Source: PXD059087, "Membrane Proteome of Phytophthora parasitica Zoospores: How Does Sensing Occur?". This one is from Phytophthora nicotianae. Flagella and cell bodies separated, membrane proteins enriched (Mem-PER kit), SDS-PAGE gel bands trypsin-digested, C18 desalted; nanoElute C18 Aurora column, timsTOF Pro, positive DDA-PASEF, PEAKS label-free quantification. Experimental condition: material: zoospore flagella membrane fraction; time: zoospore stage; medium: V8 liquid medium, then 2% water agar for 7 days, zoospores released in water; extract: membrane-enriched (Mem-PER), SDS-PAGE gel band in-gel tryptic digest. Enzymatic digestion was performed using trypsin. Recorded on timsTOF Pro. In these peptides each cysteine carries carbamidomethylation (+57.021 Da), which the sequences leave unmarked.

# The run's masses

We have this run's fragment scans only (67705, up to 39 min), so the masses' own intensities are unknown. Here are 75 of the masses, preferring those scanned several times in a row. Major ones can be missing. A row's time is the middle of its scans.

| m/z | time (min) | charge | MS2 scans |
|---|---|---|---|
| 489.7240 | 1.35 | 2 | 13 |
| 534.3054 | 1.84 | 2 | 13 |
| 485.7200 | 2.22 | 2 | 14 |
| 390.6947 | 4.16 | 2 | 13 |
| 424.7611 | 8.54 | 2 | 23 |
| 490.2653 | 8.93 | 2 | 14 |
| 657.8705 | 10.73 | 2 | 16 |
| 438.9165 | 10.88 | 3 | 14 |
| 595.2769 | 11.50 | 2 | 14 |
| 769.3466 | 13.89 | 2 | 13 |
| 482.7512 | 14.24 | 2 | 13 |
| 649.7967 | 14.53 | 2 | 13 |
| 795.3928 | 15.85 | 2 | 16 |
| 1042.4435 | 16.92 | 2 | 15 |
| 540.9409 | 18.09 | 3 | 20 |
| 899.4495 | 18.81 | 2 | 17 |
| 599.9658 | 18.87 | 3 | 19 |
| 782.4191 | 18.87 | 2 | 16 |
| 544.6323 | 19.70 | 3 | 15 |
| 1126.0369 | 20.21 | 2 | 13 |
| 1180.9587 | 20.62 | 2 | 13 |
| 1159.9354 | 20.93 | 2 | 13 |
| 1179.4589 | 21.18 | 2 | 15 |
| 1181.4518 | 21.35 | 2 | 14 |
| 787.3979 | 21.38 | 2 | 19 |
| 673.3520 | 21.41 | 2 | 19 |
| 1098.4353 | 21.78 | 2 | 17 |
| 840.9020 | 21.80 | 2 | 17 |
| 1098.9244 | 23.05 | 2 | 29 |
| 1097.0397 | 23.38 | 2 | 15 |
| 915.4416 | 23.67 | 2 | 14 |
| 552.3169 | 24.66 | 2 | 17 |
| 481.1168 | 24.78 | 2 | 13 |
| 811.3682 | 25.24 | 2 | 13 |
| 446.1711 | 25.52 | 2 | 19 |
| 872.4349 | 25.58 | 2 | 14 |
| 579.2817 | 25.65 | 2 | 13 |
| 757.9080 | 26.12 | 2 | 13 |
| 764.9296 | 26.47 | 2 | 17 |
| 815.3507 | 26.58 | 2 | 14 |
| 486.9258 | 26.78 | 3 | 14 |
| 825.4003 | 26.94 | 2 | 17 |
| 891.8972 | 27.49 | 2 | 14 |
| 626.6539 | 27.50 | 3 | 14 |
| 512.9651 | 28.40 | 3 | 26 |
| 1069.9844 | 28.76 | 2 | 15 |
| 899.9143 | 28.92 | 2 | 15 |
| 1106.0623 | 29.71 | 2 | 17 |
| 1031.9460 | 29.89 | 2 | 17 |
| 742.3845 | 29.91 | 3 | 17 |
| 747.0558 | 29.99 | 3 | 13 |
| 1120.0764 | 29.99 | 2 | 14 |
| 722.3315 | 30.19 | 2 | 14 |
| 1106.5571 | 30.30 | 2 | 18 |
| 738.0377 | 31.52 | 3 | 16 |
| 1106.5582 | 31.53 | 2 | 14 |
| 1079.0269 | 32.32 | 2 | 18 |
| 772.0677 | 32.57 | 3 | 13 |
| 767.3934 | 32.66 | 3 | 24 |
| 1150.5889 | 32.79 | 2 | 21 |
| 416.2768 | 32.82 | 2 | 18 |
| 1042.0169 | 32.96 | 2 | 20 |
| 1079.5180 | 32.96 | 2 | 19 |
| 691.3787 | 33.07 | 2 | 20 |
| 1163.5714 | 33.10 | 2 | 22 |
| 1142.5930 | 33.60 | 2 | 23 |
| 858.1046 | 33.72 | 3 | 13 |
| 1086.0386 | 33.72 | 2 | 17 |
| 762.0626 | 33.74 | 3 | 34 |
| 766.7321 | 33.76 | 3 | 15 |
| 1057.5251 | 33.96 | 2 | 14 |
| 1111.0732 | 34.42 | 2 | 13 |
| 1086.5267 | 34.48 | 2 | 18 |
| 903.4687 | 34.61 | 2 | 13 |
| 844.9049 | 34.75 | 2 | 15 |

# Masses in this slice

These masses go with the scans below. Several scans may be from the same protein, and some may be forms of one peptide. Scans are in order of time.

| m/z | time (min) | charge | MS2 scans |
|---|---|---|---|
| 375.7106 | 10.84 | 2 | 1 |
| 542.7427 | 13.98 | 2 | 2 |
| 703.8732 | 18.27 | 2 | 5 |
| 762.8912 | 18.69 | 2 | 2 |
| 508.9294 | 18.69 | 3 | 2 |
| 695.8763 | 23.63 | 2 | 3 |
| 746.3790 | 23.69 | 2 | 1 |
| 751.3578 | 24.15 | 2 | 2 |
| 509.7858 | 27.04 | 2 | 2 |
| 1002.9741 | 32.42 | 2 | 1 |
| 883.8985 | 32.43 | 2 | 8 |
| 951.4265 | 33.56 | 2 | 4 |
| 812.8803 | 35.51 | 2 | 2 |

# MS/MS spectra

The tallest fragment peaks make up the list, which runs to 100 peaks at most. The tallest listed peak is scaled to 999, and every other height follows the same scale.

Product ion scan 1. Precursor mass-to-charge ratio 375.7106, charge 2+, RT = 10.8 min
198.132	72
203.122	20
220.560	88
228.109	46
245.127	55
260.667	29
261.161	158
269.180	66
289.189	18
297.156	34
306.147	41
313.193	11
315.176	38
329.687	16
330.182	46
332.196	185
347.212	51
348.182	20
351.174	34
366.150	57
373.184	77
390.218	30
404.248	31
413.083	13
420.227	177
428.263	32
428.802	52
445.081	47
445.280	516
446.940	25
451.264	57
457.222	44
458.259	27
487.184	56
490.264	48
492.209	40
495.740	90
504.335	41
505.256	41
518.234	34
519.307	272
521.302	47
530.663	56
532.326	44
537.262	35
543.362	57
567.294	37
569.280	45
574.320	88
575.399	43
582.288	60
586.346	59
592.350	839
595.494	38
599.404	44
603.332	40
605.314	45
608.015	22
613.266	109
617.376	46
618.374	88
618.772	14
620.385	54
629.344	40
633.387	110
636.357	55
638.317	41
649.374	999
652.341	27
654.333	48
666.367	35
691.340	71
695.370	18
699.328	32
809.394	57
Identified fragments:
| m/z | ion |
|---|---|
| 649.374 | y(6) |
| 592.350 | y(5) |
| 445.280 | y(4) |
| 332.196 | y(3) |
| 261.161 | y(2) |
| 306.147 | b(3) |
ID: TGFLANK
Chance of being right: 98%
Competing matches: nothing close

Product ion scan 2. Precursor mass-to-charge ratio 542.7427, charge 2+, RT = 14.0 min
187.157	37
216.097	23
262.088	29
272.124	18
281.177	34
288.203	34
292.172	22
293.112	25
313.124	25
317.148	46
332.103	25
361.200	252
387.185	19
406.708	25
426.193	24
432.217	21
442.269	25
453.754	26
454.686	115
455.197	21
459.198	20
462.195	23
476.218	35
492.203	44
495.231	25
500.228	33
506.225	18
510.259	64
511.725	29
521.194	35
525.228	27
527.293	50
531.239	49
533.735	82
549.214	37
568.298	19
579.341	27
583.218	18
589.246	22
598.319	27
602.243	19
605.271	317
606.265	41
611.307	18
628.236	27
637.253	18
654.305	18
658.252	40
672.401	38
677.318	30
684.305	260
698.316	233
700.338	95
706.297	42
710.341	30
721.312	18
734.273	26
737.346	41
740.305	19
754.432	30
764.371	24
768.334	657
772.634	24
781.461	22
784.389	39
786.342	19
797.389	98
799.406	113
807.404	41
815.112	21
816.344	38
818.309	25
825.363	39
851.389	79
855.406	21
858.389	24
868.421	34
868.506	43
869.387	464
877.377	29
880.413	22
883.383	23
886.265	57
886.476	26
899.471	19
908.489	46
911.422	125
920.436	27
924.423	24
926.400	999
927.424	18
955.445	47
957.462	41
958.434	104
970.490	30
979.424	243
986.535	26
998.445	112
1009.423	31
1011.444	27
Identified fragments:
| m/z | ion |
|---|---|
| 926.400 | y(7) |
| 768.334 | y(5) |
| 869.387 | y(6) |
| 605.271 | y(4) |
| 361.200 | y(2) |
| 979.424 | y(8)-H2O |
| 533.735 | parent-H2O 2+ |
| 317.148 | b(4) |
| 476.218 | y(3) |
| 293.112 | int YE |
| 426.193 | y(6)-H2O 2+ |
| 462.195 | b(5)-H2O |
| 216.097 | b(3) |
| 455.197 | y(7)-NH3 2+ |
| 459.198 | y(3)-NH3 |
ID: SAGTYEDWR
Chance of being right: 99%
Competing matches: nothing close

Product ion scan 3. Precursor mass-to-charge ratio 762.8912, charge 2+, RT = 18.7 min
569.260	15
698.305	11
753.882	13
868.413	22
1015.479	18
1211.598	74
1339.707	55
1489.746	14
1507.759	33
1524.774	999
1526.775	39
Identified fragments:
| m/z | ion |
|---|---|
| 1524.774 | parent |
| 1211.598 | y(11) |
| 1339.707 | y(12) |
| 868.413 | y(8) |
| 1015.479 | y(9) |
| 569.260 | y(5) |
| 753.882 | parent-H2O 2+ |
| 698.305 | y(6) |
ID: ANKPVFGIEYSGDK
Chance of being right: 90%
Competing matches: nothing close

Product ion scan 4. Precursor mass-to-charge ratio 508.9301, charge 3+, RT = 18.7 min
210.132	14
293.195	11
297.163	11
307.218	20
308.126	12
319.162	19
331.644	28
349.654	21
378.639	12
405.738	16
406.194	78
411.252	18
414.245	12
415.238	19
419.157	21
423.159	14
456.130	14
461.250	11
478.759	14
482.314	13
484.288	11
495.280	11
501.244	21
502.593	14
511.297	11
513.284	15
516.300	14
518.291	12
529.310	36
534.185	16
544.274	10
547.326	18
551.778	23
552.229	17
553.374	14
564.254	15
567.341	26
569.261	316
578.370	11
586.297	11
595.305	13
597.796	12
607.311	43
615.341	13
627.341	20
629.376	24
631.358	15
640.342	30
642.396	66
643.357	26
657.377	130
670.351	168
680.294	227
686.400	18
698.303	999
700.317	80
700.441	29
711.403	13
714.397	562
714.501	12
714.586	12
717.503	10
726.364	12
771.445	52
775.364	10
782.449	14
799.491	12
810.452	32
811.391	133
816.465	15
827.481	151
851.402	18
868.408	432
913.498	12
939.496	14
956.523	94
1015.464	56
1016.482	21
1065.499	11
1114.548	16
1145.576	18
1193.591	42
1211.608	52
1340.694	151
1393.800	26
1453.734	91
Same neutral mass as scan 3, in a different charge state and at about the same time. The peaks in common include that scan's y(5), y(6), y(8), y(9) and y(11).
Identified fragments:
| m/z | ion |
|---|---|
| 698.303 | y(6) |
| 714.397 | b(7) |
| 868.408 | y(8) |
| 569.261 | y(5) |
| 680.294 | y(6)-H2O |
| 670.351 | y(12) 2+ |
| 827.481 | b(8) |
| 811.391 | y(7) |
| 657.377 | b(6) |
| 956.523 | b(9) |
| 1453.734 | y(13) |
| 406.194 | y(4) |
| 1015.464 | y(9) |
| 1211.608 | y(11) |
| 1193.591 | y(11)-H2O |
| 810.452 | b(8)-NH3 |
| 640.342 | b(6)-NH3 |
| 629.376 | a(6) |
| 551.778 | b(10)-NH3 2+ |
| 349.654 | y(6) 2+ |
| 319.162 | y(3) |
| 686.400 | a(7) |
| 552.229 | y(5)-NH3 |
| 1114.548 | y(10) |
| 939.496 | b(9)-NH3 |
| 478.759 | b(9) 2+ |
| 595.305 | b(11)-NH3 2+ |
| 597.796 | y(11)-NH3 2+ |
| 414.245 | b(8) 2+ |
| 799.491 | a(8) |
| 308.126 | int YSG |
ID: ANKPVFGIEYSGDK
Chance of being right: 99%
Competing matches: nothing close

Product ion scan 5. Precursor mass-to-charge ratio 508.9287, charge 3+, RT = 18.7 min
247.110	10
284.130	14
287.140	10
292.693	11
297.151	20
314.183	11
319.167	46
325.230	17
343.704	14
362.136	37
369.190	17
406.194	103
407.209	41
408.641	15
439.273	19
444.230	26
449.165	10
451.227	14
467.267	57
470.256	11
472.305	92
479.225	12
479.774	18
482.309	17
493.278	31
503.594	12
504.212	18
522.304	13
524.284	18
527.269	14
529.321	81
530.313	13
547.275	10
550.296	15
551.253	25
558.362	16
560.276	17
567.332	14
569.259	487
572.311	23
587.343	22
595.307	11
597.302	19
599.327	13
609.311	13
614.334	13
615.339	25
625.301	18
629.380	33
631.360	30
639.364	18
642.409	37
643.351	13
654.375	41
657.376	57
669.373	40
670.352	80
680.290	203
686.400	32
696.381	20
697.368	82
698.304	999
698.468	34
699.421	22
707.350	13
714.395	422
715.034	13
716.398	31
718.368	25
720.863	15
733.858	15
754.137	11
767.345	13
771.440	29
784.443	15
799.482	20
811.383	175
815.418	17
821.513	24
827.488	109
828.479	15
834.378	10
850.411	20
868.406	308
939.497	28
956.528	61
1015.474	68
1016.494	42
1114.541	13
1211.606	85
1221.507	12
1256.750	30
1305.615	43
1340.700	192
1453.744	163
Same neutral mass as scan 3, in a different charge state and at about the same time. Recurring here: that scan's y(5), y(6), y(8), y(9) and y(11).
Identified fragments:
| m/z | ion |
|---|---|
| 698.304 | y(6) |
| 569.259 | y(5) |
| 714.395 | b(7) |
| 868.406 | y(8) |
| 680.290 | y(6)-H2O |
| 811.383 | y(7) |
| 1453.744 | y(13) |
| 827.488 | b(8) |
| 406.194 | y(4) |
| 1211.606 | y(11) |
| 697.368 | b(7)-NH3 |
| 670.352 | y(12) 2+ |
| 1015.474 | y(9) |
| 956.528 | b(9) |
| 657.376 | b(6) |
| 319.167 | y(3) |
| 629.380 | a(6) |
| 686.400 | a(7) |
| 493.278 | b(5)-NH3 |
| 939.497 | b(9)-NH3 |
| 551.253 | y(5)-H2O |
| 718.368 | y(13)-H2O 2+ |
| 297.151 | b(3)-NH3 |
| 799.482 | a(8) |
| 696.381 | b(7)-H2O |
| 850.411 | y(8)-H2O |
| 597.302 | y(11)-H2O 2+ |
| 639.364 | b(6)-H2O |
| 1114.541 | y(10) |
| 643.351 | int PVFGIE |
| 470.256 | b(9)-NH3 2+ |
| 314.183 | b(3) |
| 595.307 | b(11)-NH3 2+ |
ID: ANKPVFGIEYSGDK
Chance of being right: 99%
Competing matches: nothing close

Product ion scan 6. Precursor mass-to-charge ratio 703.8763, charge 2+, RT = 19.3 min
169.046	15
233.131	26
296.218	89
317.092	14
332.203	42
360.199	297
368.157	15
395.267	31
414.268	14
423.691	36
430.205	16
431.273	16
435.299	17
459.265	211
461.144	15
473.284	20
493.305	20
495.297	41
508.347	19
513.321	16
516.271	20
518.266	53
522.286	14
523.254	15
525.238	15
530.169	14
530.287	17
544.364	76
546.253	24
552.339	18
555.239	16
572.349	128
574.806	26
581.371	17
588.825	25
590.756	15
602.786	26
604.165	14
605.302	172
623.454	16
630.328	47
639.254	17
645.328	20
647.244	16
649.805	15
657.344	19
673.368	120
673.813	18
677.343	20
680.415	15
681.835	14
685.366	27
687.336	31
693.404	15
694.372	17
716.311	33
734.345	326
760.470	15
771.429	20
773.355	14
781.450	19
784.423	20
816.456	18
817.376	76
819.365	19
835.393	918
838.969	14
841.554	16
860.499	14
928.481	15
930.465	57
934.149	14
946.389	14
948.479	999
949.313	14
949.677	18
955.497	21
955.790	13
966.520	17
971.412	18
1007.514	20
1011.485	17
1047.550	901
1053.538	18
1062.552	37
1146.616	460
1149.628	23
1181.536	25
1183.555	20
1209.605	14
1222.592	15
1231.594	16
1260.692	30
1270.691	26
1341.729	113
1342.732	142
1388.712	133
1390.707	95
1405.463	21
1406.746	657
Identified fragments:
| m/z | ion |
|---|---|
| 948.479 | y(9) |
| 835.393 | y(8) |
| 1047.550 | y(10) |
| 1146.616 | y(11) |
| 734.345 | y(7) |
| 360.199 | b(3) |
| 459.265 | b(4) |
| 605.302 | y(6) |
| 572.349 | b(5) |
| 817.376 | y(8)-H2O |
| 930.465 | y(9)-H2O |
| 518.266 | y(5) |
| 332.203 | a(3) |
| 395.267 | b(4)-CH4SO |
| 233.131 | a(2) |
| 784.423 | b(7)-H2O |
| 508.347 | b(5)-CH4SO |
| 431.273 | a(4) |
| 928.481 | b(9)-H2O |
ID: M[+15.9949]IVVLTESGNTAR
Chance of being right: 99%
Competing matches: nothing close

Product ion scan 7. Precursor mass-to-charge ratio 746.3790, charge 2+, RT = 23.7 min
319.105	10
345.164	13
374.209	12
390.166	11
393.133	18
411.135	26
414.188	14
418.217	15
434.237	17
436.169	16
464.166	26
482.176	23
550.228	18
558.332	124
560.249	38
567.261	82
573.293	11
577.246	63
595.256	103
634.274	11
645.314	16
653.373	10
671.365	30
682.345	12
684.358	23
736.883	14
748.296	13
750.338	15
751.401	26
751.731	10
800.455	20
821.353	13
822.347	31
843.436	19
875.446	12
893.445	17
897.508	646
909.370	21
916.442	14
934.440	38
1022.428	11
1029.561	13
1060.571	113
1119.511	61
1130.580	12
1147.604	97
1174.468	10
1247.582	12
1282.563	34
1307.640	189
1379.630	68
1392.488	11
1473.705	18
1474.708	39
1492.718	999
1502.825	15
Identified fragments:
| m/z | ion |
|---|---|
| 897.508 | y(8) |
| 1307.640 | y(11) |
| 558.332 | y(5) |
| 1060.571 | y(9) |
| 595.256 | b(5) |
| 1147.604 | y(10) |
| 567.261 | a(5) |
| 577.246 | b(5)-H2O |
| 934.440 | b(8) |
| 411.135 | int CSY |
| 482.176 | int ACSY |
| 800.455 | y(7) |
| 645.314 | y(11)-H2O 2+ |
| 345.164 | b(3) |
| 821.353 | b(7) |
| 1130.580 | y(10)-NH3 |
| 390.166 | int YPE |
ID: IACSYPELPQSVK
Chance of being right: 99%
Competing matches: nothing close

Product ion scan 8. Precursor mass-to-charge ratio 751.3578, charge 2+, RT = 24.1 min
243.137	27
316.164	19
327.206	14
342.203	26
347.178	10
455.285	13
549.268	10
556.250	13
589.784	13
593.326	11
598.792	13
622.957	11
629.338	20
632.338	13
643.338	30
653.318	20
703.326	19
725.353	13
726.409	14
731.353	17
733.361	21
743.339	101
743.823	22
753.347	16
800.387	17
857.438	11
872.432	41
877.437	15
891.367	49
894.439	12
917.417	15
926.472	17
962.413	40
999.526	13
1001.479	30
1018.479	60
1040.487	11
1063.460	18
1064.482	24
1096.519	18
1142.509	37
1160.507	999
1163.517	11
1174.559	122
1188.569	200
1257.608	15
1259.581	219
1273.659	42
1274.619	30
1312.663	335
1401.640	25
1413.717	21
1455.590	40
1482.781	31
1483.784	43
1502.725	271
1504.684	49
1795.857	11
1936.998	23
Identified fragments:
| m/z | ion |
|---|---|
| 1160.507 | y(10) |
| 1259.581 | y(11) |
| 891.367 | y(7) |
| 962.413 | y(8) |
| 1142.509 | y(10)-H2O |
| 243.137 | b(2) |
| 342.203 | b(3) |
| 1063.460 | y(9) |
| 1096.519 | y(10)-CH4SO |
| 593.326 | b(6)-H2O |
ID: EIVPTAYM[+15.9949]YAN[+0.9840]GR
Chance of being right: 40%
Competing matches: nothing close

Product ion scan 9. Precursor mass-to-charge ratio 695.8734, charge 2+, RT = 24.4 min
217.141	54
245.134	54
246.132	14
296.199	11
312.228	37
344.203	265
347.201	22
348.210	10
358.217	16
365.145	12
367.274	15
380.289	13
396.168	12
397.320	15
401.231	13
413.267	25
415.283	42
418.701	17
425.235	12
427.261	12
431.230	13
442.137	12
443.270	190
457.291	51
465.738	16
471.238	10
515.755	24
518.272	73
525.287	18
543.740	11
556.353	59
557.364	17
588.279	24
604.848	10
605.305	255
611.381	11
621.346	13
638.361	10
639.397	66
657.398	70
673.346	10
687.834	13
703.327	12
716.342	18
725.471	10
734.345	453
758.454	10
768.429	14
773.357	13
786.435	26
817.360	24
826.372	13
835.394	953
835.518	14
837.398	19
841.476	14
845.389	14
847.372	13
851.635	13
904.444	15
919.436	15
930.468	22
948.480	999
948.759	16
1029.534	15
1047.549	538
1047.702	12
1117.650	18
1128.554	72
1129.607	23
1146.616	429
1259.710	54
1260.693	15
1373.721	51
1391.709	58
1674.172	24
Relative to scan 6, the neutral mass is about 16.01 Da lighter. The peaks in common include scan 6's y(5), y(6), y(7), y(8), y(9), y(10) and y(11). Shifted by that mass: scan 6's b(3) to 344.203, b(4) to 443.270, b(5) to 556.353.
Identified fragments:
| m/z | ion |
|---|---|
| 948.480 | y(9) |
| 835.394 | y(8) |
| 1047.549 | y(10) |
| 734.345 | y(7) |
| 1146.616 | y(11) |
| 344.203 | b(3) |
| 605.305 | y(6) |
| 443.270 | b(4) |
| 518.272 | y(5) |
| 1128.554 | b(11)-NH3 |
| 657.398 | b(6) |
| 639.397 | b(6)-H2O |
| 556.353 | b(5) |
| 1259.710 | y(12) |
| 245.134 | b(2) |
| 217.141 | a(2) |
| 312.228 | int IVV |
| 786.435 | b(7) |
| 588.279 | y(6)-NH3 |
| 515.755 | y(10)-NH3 2+ |
| 1129.607 | y(11)-NH3 |
| 930.468 | y(9)-H2O |
| 347.201 | y(3) |
| 716.342 | y(7)-H2O |
| 465.738 | y(9)-H2O 2+ |
| 1029.534 | y(10)-H2O |
| 768.429 | b(7)-H2O |
| 621.346 | y(12)-H2O 2+ |
| 758.454 | a(7) |
ID: MIVVLTESGNTAR
Chance of being right: 99%
Competing matches: nothing close

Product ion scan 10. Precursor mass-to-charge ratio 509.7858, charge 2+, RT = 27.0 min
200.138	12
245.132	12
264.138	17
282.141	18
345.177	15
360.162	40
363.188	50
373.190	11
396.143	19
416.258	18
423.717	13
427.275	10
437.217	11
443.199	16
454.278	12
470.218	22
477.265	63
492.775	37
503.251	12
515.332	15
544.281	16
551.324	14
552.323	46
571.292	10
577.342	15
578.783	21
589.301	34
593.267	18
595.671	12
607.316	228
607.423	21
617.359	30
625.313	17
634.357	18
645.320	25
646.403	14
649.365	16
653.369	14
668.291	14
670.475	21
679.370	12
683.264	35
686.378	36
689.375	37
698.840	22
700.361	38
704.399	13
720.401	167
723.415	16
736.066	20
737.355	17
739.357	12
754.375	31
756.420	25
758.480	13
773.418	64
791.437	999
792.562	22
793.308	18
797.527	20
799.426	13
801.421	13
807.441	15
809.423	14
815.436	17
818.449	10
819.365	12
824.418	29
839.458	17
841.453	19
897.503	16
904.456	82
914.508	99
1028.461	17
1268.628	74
Identified fragments:
| m/z | ion |
|---|---|
| 791.437 | y(7) |
| 607.316 | y(5) |
| 720.401 | y(6) |
| 773.418 | y(7)-H2O |
| 363.188 | y(3) |
| 589.301 | y(5)-H2O |
| 754.375 | b(7)-NH3 |
| 282.141 | b(3)-NH3 |
| 345.177 | y(3)-H2O |
| 245.132 | int IM |
| 200.138 | a(2) |
ID: NIAIMLDTK
Chance of being right: 75%
Competing matches: nothing close

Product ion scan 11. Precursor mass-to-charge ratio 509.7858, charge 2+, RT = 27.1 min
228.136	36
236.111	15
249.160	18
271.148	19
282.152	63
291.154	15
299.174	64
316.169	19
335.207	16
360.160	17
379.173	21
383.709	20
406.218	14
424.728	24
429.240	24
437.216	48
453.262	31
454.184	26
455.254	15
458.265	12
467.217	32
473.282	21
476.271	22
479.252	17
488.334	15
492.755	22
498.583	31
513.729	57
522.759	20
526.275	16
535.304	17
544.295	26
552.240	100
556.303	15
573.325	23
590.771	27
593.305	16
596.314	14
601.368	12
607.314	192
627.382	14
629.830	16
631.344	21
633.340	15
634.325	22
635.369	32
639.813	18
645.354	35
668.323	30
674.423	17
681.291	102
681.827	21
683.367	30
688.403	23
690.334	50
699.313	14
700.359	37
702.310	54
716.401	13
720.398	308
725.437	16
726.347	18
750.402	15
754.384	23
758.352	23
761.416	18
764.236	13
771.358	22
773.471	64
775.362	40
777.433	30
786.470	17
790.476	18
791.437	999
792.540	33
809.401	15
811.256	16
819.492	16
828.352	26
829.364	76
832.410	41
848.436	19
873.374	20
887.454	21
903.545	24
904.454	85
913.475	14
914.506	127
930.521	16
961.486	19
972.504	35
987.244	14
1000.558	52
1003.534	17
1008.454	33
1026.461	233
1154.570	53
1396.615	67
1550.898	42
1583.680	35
Identified fragments:
| m/z | ion |
|---|---|
| 791.437 | y(7) |
| 720.398 | y(6) |
| 607.314 | y(5) |
| 299.174 | b(3) |
| 228.136 | b(2) |
| 754.384 | b(7)-NH3 |
| 476.271 | y(4) |
| 316.169 | int AIM |
| 360.160 | int MLD |
| 526.275 | b(5)-NH3 |
| 458.265 | y(4)-H2O |
ID: NIAIMLDTK
Chance of being right: 65%
Competing matches: nothing close
Probably co-isolated: MEIKPTFEDFDR [z=3] - y(3) 437.216, y(4) 552.240, y(5) 681.291, y(6) 828.352, y(8) 1026.461

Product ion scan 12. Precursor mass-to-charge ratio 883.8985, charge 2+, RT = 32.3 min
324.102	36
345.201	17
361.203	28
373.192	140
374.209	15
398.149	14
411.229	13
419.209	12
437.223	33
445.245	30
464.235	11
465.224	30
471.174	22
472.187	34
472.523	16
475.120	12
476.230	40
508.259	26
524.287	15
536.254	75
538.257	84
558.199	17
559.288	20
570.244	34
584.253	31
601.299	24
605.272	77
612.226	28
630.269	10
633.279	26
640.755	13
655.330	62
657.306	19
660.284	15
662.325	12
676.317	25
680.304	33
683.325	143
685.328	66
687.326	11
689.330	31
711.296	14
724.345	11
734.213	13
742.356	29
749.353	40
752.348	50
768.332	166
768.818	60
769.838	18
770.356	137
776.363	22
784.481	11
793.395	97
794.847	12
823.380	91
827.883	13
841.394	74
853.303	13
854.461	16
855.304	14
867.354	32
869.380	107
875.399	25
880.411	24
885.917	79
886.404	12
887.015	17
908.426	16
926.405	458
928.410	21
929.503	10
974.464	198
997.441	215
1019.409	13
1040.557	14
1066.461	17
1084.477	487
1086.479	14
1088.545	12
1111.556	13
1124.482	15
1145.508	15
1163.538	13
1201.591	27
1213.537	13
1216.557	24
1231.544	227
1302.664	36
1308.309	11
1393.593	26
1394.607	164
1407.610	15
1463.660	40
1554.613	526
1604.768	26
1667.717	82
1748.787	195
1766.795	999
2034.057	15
Compared with scan 2, the neutral mass is about 682.31 Da heavier. The peaks in common include that scan's y(2), y(3), y(4), y(5), y(6) and y(7).
Identified fragments:
| m/z | ion |
|---|---|
| 1766.795 | parent |
| 1554.613 | y(12) |
| 1084.477 | y(9) |
| 926.405 | y(7) |
| 1231.544 | y(10) |
| 997.441 | y(8) |
| 768.332 | y(5) |
| 1394.607 | y(11) |
| 683.325 | b(5) |
| 373.192 | b(3) |
| 770.356 | b(6) |
| 869.380 | y(6) |
| 823.380 | b(7)-H2O |
| 1667.717 | y(13) |
| 605.272 | y(4) |
| 536.254 | b(4) |
| 841.394 | b(7) |
| 655.330 | a(5) |
| 768.818 | y(12)-H2O 2+ |
| 752.348 | b(6)-H2O |
| 476.230 | y(3) |
| 324.102 | int CY |
| 584.253 | int ICYF |
| 361.203 | y(2) |
| 508.259 | a(4) |
| 875.399 | parent-NH3 2+ |
| 880.411 | b(8)-H2O |
| 471.174 | int CYF |
| 345.201 | a(3) |
| 1066.461 | y(9)-H2O |
| 1213.537 | y(10)-H2O |
ID: VICYFSAGTYEDWR
Chance of being right: 99%
Competing matches: nothing close

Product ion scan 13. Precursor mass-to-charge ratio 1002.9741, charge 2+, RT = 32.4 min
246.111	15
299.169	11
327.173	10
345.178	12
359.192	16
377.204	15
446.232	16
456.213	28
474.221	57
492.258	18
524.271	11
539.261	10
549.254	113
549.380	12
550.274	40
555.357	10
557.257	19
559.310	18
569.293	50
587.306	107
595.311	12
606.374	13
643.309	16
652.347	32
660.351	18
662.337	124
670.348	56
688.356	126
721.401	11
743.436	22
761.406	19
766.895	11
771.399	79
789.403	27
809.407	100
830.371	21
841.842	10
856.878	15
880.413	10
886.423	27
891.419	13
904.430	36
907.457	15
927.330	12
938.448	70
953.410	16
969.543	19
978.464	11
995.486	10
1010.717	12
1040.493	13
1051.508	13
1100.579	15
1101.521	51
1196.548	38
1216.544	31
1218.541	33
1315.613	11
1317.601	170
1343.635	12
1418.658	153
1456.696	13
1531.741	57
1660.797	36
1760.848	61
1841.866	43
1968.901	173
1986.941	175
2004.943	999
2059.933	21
Identified fragments:
| m/z | ion |
|---|---|
| 2004.943 | parent |
| 1317.601 | y(11) |
| 1418.658 | y(12) |
| 688.356 | b(7) |
| 662.337 | y(6) |
| 549.254 | y(5) |
| 587.306 | b(6) |
| 809.407 | y(7) |
| 771.399 | b(8)-H2O |
| 938.448 | y(8) |
| 1531.741 | y(13) |
| 474.221 | b(5) |
| 670.348 | b(7)-H2O |
| 1101.521 | y(9) |
| 569.293 | b(6)-H2O |
| 1196.548 | b(11) |
| 904.430 | b(9) |
| 1216.544 | y(10) |
| 456.213 | b(5)-H2O |
| 789.403 | b(8) |
| 886.423 | b(9)-H2O |
| 761.406 | a(8) |
| 559.310 | a(6) |
| 359.192 | y(3)-H2O |
| 377.204 | y(3) |
| 246.111 | b(3) |
| 1456.696 | b(13) |
| 345.178 | b(4) |
| 880.413 | y(15) 2+ |
ID: GSTVELTTDYEFLGDETK
Chance of being right: 99%
Competing matches: nothing close

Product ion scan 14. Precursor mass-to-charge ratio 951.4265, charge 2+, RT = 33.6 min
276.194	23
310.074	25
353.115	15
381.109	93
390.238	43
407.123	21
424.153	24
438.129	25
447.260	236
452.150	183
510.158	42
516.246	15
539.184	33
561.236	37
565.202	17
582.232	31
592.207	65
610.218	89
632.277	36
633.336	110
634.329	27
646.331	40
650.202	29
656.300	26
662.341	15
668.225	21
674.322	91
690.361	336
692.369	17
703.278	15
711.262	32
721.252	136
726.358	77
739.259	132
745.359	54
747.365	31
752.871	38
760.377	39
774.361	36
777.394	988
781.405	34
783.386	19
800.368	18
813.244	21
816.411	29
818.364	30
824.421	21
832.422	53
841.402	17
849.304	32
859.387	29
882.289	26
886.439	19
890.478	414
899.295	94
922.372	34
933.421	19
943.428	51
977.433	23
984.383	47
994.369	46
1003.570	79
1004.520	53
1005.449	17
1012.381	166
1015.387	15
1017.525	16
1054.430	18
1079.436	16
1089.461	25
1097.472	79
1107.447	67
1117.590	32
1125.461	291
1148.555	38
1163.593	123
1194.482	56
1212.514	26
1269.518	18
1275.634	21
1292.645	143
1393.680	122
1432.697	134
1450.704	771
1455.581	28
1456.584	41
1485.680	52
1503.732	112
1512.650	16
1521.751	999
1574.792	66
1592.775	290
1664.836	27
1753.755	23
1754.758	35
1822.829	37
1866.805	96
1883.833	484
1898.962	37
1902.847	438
Identified fragments: none
ID: no reliable match

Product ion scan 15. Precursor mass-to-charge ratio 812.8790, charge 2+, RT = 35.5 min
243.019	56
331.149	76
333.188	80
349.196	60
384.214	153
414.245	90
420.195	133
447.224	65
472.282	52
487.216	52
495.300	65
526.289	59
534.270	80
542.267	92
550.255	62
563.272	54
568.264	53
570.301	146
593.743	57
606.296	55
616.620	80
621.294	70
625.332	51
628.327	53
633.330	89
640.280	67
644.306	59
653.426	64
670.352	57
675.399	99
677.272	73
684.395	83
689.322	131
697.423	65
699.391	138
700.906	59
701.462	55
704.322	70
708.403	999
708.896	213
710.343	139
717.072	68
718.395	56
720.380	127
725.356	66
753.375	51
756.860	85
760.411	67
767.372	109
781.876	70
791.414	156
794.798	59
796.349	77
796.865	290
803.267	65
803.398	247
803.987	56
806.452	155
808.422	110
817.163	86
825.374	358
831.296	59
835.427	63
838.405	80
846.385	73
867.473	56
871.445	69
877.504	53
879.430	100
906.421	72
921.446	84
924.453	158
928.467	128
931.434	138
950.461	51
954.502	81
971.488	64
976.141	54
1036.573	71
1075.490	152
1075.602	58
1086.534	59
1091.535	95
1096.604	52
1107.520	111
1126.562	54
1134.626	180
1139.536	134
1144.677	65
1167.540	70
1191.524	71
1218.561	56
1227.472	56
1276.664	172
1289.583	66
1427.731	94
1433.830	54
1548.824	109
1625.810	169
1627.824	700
Identified fragments: none
ID: unassigned

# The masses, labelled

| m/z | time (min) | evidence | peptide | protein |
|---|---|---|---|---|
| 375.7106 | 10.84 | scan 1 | TGFLANK | Pyruvate kinase (W2GFJ7) |
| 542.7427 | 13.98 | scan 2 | SAGTYEDWR | Acyl-coenzyme A oxidase (A0A0W8DIL1) |
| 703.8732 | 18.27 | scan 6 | M[+15.9949]IVVLTESGNTAR | Pyruvate kinase (W2GFJ7) |
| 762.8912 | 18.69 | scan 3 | ANKPVFGIEYSGDK | Acyl-coenzyme A oxidase (A0A0W8DIL1) |
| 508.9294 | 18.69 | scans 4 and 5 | ANKPVFGIEYSGDK | Acyl-coenzyme A oxidase (A0A0W8DIL1) |
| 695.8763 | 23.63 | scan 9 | MIVVLTESGNTAR | Pyruvate kinase (W2GFJ7) |
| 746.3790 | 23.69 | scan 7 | IACSYPELPQSVK | Pyruvate kinase (W2GFJ7) |
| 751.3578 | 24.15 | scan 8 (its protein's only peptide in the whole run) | EIVPTAYM[+15.9949]YAN[+0.9840]GR (only a guess) | Zinc/iron permease (W2K3I8), if the peptide is right (rests on one peptide) |
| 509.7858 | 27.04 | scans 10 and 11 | NIAIMLDTK (uncertain) | Pyruvate kinase (W2GFJ7), if the peptide is right |
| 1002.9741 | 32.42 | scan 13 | GSTVELTTDYEFLGDETK | Pyruvate kinase (W2GFJ7) |
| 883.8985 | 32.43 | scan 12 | VICYFSAGTYEDWR | Acyl-coenzyme A oxidase (A0A0W8DIL1) |
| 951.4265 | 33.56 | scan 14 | not assigned | - |
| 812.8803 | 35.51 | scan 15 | not assigned | - |

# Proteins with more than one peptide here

- Scans 1, 6, 7, 9 and 13: 4 peptides of Pyruvate kinase (L915_13434, W2GFJ7). These scans cover residues 99-105, 113-143 and 405-417 of its 505 residues. Scans 10 and 11 may belong here too.
- Scans 2, 3, 4, 5 and 12: 3 peptides of Acyl-coenzyme A oxidase (AM588_10009031, A0A0W8DIL1). These scans cover residues 71-84 and 212-225 of its 309 residues.